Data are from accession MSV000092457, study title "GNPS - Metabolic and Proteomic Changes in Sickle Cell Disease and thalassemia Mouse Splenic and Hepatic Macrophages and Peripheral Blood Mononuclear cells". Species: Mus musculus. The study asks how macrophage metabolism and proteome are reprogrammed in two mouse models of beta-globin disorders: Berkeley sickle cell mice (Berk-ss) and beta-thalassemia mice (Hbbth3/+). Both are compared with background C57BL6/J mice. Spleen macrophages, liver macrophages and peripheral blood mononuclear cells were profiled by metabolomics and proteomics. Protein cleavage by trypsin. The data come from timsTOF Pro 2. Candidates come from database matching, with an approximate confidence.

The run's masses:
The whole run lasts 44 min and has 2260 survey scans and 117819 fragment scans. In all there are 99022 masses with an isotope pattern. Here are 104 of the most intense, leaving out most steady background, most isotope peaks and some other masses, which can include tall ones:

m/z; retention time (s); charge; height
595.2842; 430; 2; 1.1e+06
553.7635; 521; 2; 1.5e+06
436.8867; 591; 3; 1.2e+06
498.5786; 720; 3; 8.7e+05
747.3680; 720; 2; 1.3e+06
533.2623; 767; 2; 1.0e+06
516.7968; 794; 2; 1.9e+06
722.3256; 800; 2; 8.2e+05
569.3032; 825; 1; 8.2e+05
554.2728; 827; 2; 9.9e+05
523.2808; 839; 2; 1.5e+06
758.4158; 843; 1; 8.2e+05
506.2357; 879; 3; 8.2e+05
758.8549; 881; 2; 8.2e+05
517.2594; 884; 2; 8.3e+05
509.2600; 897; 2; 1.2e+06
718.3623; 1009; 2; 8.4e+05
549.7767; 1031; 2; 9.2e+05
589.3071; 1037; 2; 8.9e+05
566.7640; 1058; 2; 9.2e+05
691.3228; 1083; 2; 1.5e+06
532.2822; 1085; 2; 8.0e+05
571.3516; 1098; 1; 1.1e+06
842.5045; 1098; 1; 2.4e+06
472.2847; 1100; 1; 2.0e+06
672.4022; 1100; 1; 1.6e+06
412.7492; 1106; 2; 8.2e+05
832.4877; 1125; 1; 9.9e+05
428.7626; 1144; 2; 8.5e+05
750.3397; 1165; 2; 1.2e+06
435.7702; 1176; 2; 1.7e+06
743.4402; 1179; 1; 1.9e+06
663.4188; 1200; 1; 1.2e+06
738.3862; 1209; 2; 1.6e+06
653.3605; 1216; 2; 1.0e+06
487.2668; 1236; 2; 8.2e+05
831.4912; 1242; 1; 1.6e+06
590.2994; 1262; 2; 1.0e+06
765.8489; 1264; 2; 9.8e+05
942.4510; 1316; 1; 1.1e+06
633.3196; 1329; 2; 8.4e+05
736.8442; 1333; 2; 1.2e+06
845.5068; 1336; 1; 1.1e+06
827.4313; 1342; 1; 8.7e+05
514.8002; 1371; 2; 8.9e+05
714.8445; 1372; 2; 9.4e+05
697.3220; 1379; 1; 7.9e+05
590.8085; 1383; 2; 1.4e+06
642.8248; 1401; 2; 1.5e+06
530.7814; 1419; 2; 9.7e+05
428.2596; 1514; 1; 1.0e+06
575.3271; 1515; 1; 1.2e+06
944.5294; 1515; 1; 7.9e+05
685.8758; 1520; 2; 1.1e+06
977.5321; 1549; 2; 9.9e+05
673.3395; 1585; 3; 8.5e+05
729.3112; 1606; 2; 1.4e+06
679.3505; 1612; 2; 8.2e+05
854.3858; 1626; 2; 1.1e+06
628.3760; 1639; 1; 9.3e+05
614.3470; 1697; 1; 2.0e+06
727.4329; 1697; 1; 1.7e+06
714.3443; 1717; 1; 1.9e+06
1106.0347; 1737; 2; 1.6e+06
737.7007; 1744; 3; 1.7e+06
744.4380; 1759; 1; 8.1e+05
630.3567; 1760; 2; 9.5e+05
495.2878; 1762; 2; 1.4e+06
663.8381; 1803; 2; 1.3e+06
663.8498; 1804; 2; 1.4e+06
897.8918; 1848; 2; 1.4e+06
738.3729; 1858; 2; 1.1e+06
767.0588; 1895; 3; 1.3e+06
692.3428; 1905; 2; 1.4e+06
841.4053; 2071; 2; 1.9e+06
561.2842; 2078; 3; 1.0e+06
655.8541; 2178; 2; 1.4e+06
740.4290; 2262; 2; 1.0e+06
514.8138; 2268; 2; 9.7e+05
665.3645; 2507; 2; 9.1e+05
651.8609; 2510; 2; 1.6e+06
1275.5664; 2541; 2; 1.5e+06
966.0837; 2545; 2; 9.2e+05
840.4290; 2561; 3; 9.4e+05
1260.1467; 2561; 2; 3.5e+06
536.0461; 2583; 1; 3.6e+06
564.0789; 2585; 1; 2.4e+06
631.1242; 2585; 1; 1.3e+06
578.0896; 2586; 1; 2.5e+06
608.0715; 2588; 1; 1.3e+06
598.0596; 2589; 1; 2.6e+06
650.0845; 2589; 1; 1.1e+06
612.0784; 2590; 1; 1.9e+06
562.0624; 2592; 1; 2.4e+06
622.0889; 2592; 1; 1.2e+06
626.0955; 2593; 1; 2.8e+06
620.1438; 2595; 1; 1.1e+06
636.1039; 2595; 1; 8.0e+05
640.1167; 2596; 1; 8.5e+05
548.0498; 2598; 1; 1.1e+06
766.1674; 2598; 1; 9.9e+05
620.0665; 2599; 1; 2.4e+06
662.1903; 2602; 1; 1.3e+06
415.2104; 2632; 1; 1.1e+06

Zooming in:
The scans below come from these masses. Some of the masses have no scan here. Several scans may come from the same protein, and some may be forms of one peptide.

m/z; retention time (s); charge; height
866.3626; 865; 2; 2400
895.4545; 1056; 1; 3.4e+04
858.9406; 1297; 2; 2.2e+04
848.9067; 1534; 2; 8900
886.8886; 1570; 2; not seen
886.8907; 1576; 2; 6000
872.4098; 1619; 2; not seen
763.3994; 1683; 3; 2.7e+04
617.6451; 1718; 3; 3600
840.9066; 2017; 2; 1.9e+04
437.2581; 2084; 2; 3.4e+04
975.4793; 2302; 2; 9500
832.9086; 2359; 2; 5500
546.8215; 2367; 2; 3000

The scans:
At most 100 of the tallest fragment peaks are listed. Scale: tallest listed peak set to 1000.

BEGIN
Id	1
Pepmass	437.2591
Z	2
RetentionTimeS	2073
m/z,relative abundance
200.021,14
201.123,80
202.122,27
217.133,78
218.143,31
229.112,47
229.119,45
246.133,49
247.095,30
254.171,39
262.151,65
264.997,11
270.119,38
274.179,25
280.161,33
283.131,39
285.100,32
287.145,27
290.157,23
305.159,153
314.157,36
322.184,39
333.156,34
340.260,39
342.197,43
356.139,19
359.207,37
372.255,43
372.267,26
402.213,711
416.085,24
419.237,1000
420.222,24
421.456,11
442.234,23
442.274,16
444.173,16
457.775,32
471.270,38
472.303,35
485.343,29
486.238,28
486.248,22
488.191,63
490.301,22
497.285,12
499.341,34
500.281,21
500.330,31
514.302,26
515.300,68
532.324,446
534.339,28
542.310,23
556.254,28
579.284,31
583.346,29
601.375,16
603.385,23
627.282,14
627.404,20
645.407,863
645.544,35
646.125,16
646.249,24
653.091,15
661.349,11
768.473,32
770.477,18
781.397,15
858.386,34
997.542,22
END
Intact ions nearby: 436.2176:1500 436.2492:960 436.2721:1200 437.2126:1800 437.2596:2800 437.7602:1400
Ion assignments: 322.184: y2 +FR, 419.237: y3 +P, 532.324: y4 +L, 645.407: y5 +I, 229.119: b2 +DI, 342.197: b3 +I, 305.159: y2-NH3, 402.213: y3-NH3, 515.300: y4-NH3, 534.339: b5-H2O, 201.123: a2, 340.260: int IIL
Candidate peptides: {"DIILPFR": "60%", "anything else": "40%"}
Protein: AP-2 complex subunit mu (Ap2m1, P84091), if the peptide is right

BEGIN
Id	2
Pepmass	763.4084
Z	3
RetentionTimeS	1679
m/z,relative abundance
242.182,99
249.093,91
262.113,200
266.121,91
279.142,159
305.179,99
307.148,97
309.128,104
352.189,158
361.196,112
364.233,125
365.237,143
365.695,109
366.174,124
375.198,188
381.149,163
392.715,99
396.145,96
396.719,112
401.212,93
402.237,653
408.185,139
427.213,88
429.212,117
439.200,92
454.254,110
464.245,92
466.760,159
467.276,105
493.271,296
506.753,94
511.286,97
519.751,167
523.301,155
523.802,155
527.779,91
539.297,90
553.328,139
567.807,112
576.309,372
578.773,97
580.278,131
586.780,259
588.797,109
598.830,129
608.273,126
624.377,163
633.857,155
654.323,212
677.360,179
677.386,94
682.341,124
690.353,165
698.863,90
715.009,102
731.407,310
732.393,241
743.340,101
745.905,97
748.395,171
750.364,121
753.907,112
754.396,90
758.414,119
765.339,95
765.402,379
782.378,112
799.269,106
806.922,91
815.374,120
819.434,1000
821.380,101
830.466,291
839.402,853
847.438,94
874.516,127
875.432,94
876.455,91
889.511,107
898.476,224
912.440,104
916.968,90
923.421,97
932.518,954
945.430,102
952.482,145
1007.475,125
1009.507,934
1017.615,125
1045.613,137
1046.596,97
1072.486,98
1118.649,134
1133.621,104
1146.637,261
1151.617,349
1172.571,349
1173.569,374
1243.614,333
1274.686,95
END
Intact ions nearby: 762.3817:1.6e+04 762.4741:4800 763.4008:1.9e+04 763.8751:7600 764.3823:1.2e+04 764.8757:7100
Ion assignments: 305.179: y3 +TGK, 402.237: y4 +P, 539.297: y5 +H, 654.323: y6 +D, 782.378: y7 +Q, 839.402: y8 +G, 952.482: y9 +I, 1009.507: y10 +G, 1172.571: y11 +Y, 586.780: y11++, 1243.614: y12 +A, 898.476: y18++, 364.233: b3 +LIH, 493.271: b4 +E, 677.360: b6 +PS, 748.395: b7 +A, 819.434: b8 +A, 932.518: b9 +L, 466.760: b9++, 1045.613: b10 +L, 523.301: b10++, 753.907: b15++, 765.339: y7-NH3, 821.380: y8-H2O, 365.695: b7-H2O++, 401.212: b8-H2O++, 381.149: int QDH, 523.802: b10++ isotope, 1173.569: y11 isotope
Candidate peptides: {"LIHEPSAALLAYGIGQDHPTGK": "99%"}
Protein: Heat shock 70 kDa protein 14 (Hspa14, Q99M31)

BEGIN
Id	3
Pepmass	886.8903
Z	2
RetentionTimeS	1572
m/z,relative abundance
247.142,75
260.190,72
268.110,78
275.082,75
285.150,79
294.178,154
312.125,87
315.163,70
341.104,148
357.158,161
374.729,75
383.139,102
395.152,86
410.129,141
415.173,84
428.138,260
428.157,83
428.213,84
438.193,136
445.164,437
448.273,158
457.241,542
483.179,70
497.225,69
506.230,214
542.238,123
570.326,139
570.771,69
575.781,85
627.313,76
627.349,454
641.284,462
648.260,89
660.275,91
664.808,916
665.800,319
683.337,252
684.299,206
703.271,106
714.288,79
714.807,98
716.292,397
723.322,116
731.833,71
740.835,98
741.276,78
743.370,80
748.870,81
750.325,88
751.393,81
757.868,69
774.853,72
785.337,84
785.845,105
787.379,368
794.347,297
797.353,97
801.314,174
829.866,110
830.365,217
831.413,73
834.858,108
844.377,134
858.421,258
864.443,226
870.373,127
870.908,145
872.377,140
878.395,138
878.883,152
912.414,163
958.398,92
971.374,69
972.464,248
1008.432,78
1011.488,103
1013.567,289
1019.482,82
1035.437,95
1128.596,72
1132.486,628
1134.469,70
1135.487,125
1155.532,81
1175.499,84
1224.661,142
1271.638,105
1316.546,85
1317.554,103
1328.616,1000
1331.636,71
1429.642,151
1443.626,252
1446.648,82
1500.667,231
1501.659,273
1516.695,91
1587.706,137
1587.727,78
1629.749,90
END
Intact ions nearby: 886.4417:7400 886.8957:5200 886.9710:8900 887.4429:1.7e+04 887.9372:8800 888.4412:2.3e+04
Ion assignments: 294.178: y2 +FK, 457.241: y3 +Y, 570.326: y4 +L, 627.349: y5 +G, 787.379: y6 +C[Carbamidomethyl], 858.421: y7 +A, 972.464: y8 +N, 1132.486: y9 +C[Carbamidomethyl], 1328.616: y11 +PV, 664.808: y11++, 1443.626: y12 +D, 1500.667: y13 +G, 1587.706: y14 +S, 794.347: y14++, 829.866: y15++ +A, 445.164: b5, 641.284: b7 +PV, 801.314: b8 +C[Carbamidomethyl], 1316.546: b13, 785.337: y14-H2O++, 785.845: y14-NH3++, 312.125: b4-H2O, 428.138: b5-NH3, 275.082: int C[Carbamidomethyl]N, 357.158: int PVC[Carbamidomethyl], 542.238: int PVC[Carbamidomethyl]NA, 830.365: y15++ isotope, 1317.554: b13 isotope, 1501.659: y13 isotope
Candidate peptides: {"NASGDPVC[Carbamidomethyl]NAC[Carbamidomethyl]GLYFK": "99%"}
Protein: Erythroid transcription factor (Gata1, P17679)

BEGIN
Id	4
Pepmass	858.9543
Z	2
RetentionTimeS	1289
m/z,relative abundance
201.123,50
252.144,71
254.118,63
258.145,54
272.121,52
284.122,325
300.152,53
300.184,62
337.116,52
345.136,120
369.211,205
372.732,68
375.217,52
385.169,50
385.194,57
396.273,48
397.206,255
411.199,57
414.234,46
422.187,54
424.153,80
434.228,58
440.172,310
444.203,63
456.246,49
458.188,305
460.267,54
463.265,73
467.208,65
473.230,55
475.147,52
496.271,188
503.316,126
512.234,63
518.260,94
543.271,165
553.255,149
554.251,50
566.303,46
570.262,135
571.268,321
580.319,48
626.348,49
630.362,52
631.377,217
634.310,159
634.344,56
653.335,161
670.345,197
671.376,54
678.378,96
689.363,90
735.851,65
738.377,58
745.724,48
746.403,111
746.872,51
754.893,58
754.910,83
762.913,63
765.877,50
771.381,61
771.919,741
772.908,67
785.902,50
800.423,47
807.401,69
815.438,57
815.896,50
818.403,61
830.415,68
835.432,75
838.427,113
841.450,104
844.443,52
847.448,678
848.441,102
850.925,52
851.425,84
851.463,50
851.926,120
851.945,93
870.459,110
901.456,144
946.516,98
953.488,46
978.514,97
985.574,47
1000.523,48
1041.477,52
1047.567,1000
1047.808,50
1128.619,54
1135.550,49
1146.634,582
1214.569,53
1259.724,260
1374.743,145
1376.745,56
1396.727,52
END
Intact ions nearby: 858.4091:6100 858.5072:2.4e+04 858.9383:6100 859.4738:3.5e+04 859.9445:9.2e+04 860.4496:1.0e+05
Ion assignments: 375.217: y3 +VEK, 503.316: y4 +K, 631.377: y5 +Q, 746.403: y6 +D, 847.448: y7 +T, 946.516: y8 +V, 1047.567: y9 +T, 1146.634: y10 +V, 1259.724: y11 +L, 630.362: y11++, 1374.743: y12 +D, 771.919: y14++ +PA, 815.438: y15++ +S, 272.121: b3 +SSP, 458.188: b5 +AD, 571.268: b6 +L, 670.345: b7 +V, 771.381: b8 +T, 870.459: b9 +V, 1214.569: b12 +TDQ, 785.902: b15++ +KVE, 258.145: y2-H2O, 830.415: y7-NH3, 1128.619: y10-H2O, 762.913: y14-H2O++, 254.118: b3-H2O, 440.172: b5-H2O, 553.255: b6-H2O, 953.488: b10-H2O, 201.123: int VT, 284.122: int PAD, 300.152: int ADL, 345.136: int TDQ, 397.206: int PADL, 473.230: int TDQK, 496.271: int PADLV
Candidate peptides: {"SSPADLVTVTDQKVEK": "99%"}
Protein: Inositol monophosphatase 1 (Impa1, O55023)

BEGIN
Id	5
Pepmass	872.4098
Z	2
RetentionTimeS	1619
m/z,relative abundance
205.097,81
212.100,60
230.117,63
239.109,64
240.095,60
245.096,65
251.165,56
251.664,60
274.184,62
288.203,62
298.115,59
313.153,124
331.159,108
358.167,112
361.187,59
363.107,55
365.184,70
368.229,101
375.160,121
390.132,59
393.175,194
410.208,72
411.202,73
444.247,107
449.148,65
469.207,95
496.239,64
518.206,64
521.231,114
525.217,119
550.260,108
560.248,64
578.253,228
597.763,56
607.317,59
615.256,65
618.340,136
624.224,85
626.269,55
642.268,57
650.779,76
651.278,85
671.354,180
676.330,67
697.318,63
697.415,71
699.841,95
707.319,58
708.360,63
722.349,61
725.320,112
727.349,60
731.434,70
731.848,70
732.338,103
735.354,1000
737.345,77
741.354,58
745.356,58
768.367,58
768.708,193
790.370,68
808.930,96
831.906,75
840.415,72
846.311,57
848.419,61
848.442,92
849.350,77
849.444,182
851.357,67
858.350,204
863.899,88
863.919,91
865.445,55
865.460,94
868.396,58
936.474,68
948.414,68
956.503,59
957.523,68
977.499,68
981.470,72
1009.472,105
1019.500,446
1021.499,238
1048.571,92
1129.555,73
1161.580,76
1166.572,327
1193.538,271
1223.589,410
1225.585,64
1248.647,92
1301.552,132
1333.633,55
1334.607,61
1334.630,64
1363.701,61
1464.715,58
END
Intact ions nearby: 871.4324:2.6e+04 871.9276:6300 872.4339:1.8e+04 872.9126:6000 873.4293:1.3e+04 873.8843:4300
Ion assignments: 365.184: y3 +M[Oxidation]AK, 525.217: y4 +C[Carbamidomethyl], 735.354: y6 +PI, 848.442: y7 +L, 1019.500: y9 +GN, 1166.572: y10 +F, 1223.589: y11 +G, 676.330: y12++ +Q, 393.175: b3 +YTQ, 521.231: b4 +Q, 578.253: b5 +G, 725.320: b6 +F, 1009.472: b9 +GNL, 671.354: y6-CH4SO, 1334.630: y12-NH3, 731.848: y13-NH3++, 375.160: b3-H2O, 560.248: b5-H2O, 707.319: b6-H2O, 550.260: a5, 981.470: a9, 840.415: precursor-CH4SO++, 863.899: precursor-NH3++, 518.206: int PIC[Carbamidomethyl]M[Oxidation]
Candidate peptides: {"YTQQGFGNLPIC[Carbamidomethyl]M[Oxidation]AK": "99%"}
Protein: Monofunctional C1-tetrahydrofolate synthase, mitochondrial (Mthfd1l, Q3V3R1)

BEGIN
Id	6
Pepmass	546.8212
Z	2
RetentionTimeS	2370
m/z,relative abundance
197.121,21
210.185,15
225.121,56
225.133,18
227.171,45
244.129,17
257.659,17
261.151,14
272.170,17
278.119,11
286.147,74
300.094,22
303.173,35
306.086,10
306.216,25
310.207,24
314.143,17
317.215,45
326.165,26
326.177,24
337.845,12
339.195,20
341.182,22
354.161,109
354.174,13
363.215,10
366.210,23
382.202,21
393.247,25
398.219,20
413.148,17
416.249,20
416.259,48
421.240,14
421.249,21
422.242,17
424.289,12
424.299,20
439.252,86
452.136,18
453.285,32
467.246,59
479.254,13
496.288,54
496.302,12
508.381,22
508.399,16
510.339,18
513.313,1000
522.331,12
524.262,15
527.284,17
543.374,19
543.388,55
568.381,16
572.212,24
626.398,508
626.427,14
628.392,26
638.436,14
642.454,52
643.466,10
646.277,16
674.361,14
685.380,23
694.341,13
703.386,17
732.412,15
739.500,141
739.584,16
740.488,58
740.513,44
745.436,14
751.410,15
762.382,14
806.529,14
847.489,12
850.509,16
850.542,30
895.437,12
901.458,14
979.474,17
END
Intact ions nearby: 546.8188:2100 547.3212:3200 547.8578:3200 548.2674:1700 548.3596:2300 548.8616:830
Ion assignments: 303.173: y2 +QR, 416.259: y3 +L, 513.313: y4 +P, 626.398: y5 +I, 225.121: b2 +[Glu->pyro-Glu]-EI, 354.161: b3 +E, 467.246: b4 +I, 286.147: y2-NH3, 496.288: y4-NH3, 850.509: y7-H2O, 326.177: a3, 439.252: a4
Candidate peptides: {"[Glu->pyro-Glu]-EIEIIPLQR": "75%", "anything else": "25%"}
Protein: Inositol monophosphatase 1 (Impa1, O55023), if the peptide is right

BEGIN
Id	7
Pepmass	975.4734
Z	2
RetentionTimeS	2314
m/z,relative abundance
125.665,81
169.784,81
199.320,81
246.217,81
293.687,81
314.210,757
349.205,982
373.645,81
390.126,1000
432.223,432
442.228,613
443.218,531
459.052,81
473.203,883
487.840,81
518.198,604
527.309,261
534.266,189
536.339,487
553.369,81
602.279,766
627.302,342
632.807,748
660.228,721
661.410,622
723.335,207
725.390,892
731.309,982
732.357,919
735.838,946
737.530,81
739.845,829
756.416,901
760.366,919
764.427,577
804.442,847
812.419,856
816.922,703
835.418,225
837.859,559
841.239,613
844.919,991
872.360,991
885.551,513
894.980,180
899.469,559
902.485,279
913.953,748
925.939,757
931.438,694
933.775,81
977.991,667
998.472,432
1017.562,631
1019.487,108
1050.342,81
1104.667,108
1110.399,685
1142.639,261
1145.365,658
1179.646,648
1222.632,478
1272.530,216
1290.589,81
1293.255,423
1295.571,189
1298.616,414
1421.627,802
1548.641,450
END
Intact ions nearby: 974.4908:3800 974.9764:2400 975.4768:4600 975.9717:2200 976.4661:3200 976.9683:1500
Ion assignments: none
Candidate peptides: not identified

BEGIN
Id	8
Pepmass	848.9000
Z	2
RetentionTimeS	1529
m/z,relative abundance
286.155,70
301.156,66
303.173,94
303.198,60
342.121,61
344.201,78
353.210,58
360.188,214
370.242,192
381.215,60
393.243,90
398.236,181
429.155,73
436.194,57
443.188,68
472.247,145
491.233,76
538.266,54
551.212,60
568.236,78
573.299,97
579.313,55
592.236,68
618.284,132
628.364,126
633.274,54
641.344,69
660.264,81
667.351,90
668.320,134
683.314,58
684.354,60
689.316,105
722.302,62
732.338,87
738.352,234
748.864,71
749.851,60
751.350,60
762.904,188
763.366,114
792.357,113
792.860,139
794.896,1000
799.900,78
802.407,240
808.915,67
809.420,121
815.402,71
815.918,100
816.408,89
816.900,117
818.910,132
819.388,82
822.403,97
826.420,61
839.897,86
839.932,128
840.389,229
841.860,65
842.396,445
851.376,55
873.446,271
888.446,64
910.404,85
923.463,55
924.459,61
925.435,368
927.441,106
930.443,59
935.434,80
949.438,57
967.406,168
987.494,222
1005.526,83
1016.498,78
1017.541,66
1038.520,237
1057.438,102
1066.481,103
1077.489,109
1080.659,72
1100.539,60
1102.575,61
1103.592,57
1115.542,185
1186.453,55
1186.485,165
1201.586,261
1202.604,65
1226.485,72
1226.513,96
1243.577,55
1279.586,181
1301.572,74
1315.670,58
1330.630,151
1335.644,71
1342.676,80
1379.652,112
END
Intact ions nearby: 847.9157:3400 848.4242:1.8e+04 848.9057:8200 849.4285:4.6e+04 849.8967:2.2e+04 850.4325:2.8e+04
Ion assignments: 472.247: y4, 763.366: y6 +YQ, 910.404: y7 +M[Oxidation], 1057.438: y8 +M[Oxidation], 1186.485: y9 +E, 792.357: y13++, 398.236: b4, 381.215: b4-NH3, 370.242: a4, 816.900: precursor-CH4SO++, 839.897: precursor-H2O++, 840.389: precursor-NH3++, 792.860: y13++ isotope
Candidate peptides: {"LGNLLEM[Oxidation]M[Oxidation]YQEPAR": "90%"}
Protein: Deoxyguanosine kinase, mitochondrial (Dguok, Q9QX60)
Likely co-fragmented peptide: GYFEYIEENKYSR, charge 2, m/z 849.39; its peaks: 660.264: b5, 667.351: y5, 925.435: y7, 1038.520: y8

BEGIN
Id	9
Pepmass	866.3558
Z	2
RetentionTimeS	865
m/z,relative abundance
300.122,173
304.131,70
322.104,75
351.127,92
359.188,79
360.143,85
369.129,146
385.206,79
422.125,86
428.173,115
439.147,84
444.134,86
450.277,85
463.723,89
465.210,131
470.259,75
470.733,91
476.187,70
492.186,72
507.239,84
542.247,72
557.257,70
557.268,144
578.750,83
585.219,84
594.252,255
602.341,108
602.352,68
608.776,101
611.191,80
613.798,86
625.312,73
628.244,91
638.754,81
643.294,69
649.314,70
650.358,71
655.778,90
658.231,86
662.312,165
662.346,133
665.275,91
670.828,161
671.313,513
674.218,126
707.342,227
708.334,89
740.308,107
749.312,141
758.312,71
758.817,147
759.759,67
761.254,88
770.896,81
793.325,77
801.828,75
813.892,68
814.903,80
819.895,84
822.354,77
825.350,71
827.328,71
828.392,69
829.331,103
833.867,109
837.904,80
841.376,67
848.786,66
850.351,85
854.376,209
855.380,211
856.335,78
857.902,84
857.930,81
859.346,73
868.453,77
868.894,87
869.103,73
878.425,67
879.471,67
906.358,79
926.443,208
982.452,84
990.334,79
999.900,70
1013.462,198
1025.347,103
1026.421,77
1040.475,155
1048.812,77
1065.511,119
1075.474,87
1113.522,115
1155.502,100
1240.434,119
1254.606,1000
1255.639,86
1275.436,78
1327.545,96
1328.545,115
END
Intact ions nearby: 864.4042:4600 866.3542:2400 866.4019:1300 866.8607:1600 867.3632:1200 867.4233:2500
Ion assignments: 465.210: y4, 594.252: y5 +E, 707.342: y6 +I, 854.376: y7 +M[Oxidation], 1040.475: y9 +SV, 1155.502: y10 +D, 1327.545: y12 +GD, 758.312: y14++ +TS, 801.828: y15++ +S, 655.778: y12-NH3++, 749.312: y14-H2O++, 793.325: y15-NH3++, 300.122: b3-H2O, 674.218: b7-H2O, 761.254: b8-H2O, 855.380: y7 isotope, 1328.545: y12 isotope
Candidate peptides: {"ESTSGDDSVM[Oxidation]IEC[Carbamidomethyl]SAK": "99%"}
Protein: Heat shock 70 kDa protein 14 (Hspa14, Q99M31)

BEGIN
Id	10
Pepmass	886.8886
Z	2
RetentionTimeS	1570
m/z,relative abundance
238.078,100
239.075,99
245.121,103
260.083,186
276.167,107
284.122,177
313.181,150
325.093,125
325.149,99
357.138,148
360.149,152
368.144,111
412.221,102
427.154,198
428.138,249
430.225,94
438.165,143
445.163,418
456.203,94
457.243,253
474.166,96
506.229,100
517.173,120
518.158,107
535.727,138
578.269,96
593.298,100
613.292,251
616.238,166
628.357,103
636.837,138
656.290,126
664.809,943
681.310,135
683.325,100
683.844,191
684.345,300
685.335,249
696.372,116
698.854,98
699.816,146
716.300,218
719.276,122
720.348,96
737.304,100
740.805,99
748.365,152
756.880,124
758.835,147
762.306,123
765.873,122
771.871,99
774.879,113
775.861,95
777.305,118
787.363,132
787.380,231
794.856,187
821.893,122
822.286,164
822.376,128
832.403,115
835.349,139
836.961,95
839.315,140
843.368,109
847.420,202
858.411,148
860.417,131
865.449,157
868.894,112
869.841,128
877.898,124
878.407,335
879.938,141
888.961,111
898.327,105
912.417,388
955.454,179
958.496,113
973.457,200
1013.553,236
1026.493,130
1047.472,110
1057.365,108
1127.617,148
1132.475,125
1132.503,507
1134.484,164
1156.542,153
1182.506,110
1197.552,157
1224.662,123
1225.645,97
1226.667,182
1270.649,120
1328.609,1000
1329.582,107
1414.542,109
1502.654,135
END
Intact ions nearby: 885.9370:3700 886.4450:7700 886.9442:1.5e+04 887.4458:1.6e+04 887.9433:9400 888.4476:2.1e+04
The same precursor as scan 3 and at about the same time. Shared peaks include scan 3's b5, y3, y6, y7, y11 and y11++.
Ion assignments: 457.243: y3 +YFK, 787.380: y6 +C[Carbamidomethyl]GL, 858.411: y7 +A, 1328.609: y11, 664.809: y11++, 445.163: b5, 656.290: y11-NH3++, 427.154: b5-H2O, 428.138: b5-NH3, 898.327: b9-NH3, 245.121: a3, 357.138: int SGDP
Candidate peptides: {"NASGDPVC[Carbamidomethyl]NAC[Carbamidomethyl]GLYFK": "90%"}
Protein: Erythroid transcription factor (Gata1, P17679)

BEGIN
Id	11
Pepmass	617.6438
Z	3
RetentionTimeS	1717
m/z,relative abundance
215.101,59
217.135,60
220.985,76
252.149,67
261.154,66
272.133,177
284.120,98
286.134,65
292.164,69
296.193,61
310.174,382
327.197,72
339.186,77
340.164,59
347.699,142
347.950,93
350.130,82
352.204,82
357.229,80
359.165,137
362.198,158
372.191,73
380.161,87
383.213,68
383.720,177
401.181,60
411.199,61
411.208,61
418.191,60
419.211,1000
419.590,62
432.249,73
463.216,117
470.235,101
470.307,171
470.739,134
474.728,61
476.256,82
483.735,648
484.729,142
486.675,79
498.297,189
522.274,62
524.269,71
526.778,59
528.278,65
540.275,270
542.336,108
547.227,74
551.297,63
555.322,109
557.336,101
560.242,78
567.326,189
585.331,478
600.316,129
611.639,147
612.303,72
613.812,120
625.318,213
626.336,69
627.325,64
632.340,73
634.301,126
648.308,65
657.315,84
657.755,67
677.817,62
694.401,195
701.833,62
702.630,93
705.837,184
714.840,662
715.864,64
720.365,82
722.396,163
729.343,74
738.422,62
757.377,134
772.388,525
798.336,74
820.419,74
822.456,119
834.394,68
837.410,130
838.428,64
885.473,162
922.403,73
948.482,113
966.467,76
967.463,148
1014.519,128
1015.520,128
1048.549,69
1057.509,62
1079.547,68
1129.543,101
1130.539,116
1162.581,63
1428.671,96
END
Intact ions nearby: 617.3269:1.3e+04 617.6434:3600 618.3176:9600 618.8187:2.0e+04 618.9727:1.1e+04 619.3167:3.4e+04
Ion assignments: 310.174: y2 +YK, 625.318: y5 +SDI, 772.388: y6 +F, 885.473: y7 +L, 1014.519: y8 +E, 1129.543: y9 +D, 272.133: b2 +RD, 498.297: b4 +LI, 585.331: b5 +S, 722.396: b6 +H, 837.410: b7 +D, 419.211: b7++, 966.467: b8 +E, 483.735: b8++, 1079.547: b9 +L, 540.275: b9++, 613.812: b10++ +F, 1428.671: b12 +SD, 714.840: b12++, 292.164: y2-H2O, 567.326: b5-H2O, 474.728: b8-H2O++, 705.837: b12-H2O++, 357.229: a3, 470.307: a4, 557.336: a5, 694.401: a6, 611.639: precursor-H2O+++, 463.216: int LFSD, 1015.520: y8 isotope, 1130.539: y9 isotope
Candidate peptides: {"RDLISHDELFSDIYK": "99%"}
Protein: Translationally-controlled tumor protein (Tpt1, P63028)

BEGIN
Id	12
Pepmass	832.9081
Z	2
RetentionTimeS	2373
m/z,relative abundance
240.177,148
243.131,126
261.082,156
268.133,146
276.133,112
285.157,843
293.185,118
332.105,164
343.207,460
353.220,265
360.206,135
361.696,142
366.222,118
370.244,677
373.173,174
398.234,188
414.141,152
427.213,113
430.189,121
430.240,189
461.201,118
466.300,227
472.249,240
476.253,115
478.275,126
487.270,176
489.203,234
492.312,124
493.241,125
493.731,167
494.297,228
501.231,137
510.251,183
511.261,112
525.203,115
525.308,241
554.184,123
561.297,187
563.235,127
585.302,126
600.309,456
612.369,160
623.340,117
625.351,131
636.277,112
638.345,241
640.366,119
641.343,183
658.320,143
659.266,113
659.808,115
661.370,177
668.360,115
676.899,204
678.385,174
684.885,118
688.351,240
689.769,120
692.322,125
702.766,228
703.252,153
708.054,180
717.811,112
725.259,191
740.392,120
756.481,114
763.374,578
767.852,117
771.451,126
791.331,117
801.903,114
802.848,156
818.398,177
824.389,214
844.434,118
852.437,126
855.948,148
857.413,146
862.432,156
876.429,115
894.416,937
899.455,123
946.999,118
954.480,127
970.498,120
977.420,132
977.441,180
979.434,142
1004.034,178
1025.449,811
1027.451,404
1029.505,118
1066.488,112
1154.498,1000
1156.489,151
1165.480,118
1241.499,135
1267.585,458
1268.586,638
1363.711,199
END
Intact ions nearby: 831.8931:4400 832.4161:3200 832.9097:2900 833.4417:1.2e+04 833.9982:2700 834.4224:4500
Compared with scan 8, the neutral mass is about 31.98 Da lighter. The peaks in common include that scan's b4, y4 and y6. Shifted by that mass: scan 8's y8 to 1025.449, y9 to 1154.498.
Ion assignments: 343.207: y3 +PAR, 472.249: y4 +E, 600.309: y5 +Q, 763.374: y6 +Y, 894.416: y7 +M, 1025.449: y8 +M, 1154.498: y9 +E, 1267.585: y10 +L, 285.157: b3 +LGN, 398.234: b4 +L, 640.366: b6 +LE, 767.852: y13-NH3++, 268.133: b3-NH3, 494.297: b5-NH3, 623.340: b6-NH3, 370.244: a4, 612.369: a6, 824.389: precursor-NH3++, 1268.586: y10 isotope
Candidate peptides: {"LGNLLEMMYQEPAR": "99%"}
Protein: Deoxyguanosine kinase, mitochondrial (Dguok, Q9QX60)

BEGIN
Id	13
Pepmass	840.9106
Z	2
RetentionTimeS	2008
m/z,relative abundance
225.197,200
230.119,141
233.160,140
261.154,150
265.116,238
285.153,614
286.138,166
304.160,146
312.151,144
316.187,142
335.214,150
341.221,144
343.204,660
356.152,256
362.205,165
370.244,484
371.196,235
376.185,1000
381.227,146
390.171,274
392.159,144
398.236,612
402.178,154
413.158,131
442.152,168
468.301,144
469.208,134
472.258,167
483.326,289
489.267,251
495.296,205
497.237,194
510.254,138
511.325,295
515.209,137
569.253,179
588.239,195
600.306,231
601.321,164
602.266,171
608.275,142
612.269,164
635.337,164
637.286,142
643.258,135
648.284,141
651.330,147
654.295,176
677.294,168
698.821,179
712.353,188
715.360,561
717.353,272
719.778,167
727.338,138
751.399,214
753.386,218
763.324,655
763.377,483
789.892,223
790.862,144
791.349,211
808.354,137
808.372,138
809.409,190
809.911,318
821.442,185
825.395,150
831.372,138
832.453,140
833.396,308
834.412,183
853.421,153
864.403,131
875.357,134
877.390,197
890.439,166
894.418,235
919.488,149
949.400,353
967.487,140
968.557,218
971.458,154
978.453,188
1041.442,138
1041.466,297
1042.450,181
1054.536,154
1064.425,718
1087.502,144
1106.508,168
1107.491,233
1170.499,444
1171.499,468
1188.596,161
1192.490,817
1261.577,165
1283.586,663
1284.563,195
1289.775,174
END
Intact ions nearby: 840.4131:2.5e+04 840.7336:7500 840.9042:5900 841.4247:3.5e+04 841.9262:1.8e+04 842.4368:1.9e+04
Against scan 8, the neutral mass is about 15.98 Da lighter. Shared peaks include that scan's b4, y4 and y6. Moved by the same mass: that scan's y7 to 894.418, y8 to 1041.442, y9 to 1170.499.
Ion assignments: 343.204: y3 +PAR, 472.258: y4 +E, 600.306: y5 +Q, 763.377: y6 +Y, 894.418: y7 +M, 1041.442: y8 +M[Oxidation], 1170.499: y9 +E, 1283.586: y10 +L, 698.821: y11++ +L, 285.153: b3 +LGN, 398.236: b4 +L, 511.325: b5 +L, 877.390: y7-NH3, 370.244: a4, 483.326: a5, 341.221: int NLL, 390.171: int LEM[Oxidation], 1042.450: y8 isotope, 1171.499: y9 isotope
Candidate peptides: {"LGNLLEM[Oxidation]MYQEPAR": "90%", "LGNLLEMM[Oxidation]YQEPAR": "5%"}
These differ only in where the modification sits.
Protein: Deoxyguanosine kinase, mitochondrial (Dguok, Q9QX60)
Likely co-fragmented peptide: IFDLQDWSQEDER, charge 2, m/z 840.88; its peaks: 304.160: y2, 376.185: b3, 489.267: b4, 763.324: y6, 949.400: y7, 1064.425: y8, 1192.490: y9

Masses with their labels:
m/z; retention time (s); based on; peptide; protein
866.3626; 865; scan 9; ESTSGDDSVM[Oxidation]IEC[Carbamidomethyl]SAK; Hspa14
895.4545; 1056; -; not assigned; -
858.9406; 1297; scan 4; SSPADLVTVTDQKVEK; Impa1
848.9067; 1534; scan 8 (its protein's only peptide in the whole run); LGNLLEM[Oxidation]M[Oxidation]YQEPAR; Dguok (rests on one peptide)
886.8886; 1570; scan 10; NASGDPVC[Carbamidomethyl]NAC[Carbamidomethyl]GLYFK; Gata1
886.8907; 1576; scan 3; NASGDPVC[Carbamidomethyl]NAC[Carbamidomethyl]GLYFK; Gata1
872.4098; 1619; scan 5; YTQQGFGNLPIC[Carbamidomethyl]M[Oxidation]AK; Mthfd1l
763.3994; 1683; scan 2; LIHEPSAALLAYGIGQDHPTGK; Hspa14
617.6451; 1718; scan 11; RDLISHDELFSDIYK; Tpt1
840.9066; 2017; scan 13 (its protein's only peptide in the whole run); LGNLLEM[Oxidation]MYQEPAR (site uncertain); Dguok (rests on one peptide)
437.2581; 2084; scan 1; DIILPFR (uncertain); Ap2m1, if the peptide is right
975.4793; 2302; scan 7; not assigned; -
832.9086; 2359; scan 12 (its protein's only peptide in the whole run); LGNLLEMMYQEPAR; Dguok (rests on one peptide)
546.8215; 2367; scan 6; [Glu->pyro-Glu]-EIEIIPLQR (uncertain); Impa1, if the peptide is right

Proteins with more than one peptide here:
- Scans 2 and 9: 2 peptides of Heat shock 70 kDa protein 14 (Hspa14, Q99M31). These scans cover residues 169-190 and 382-397 of its 509 residues.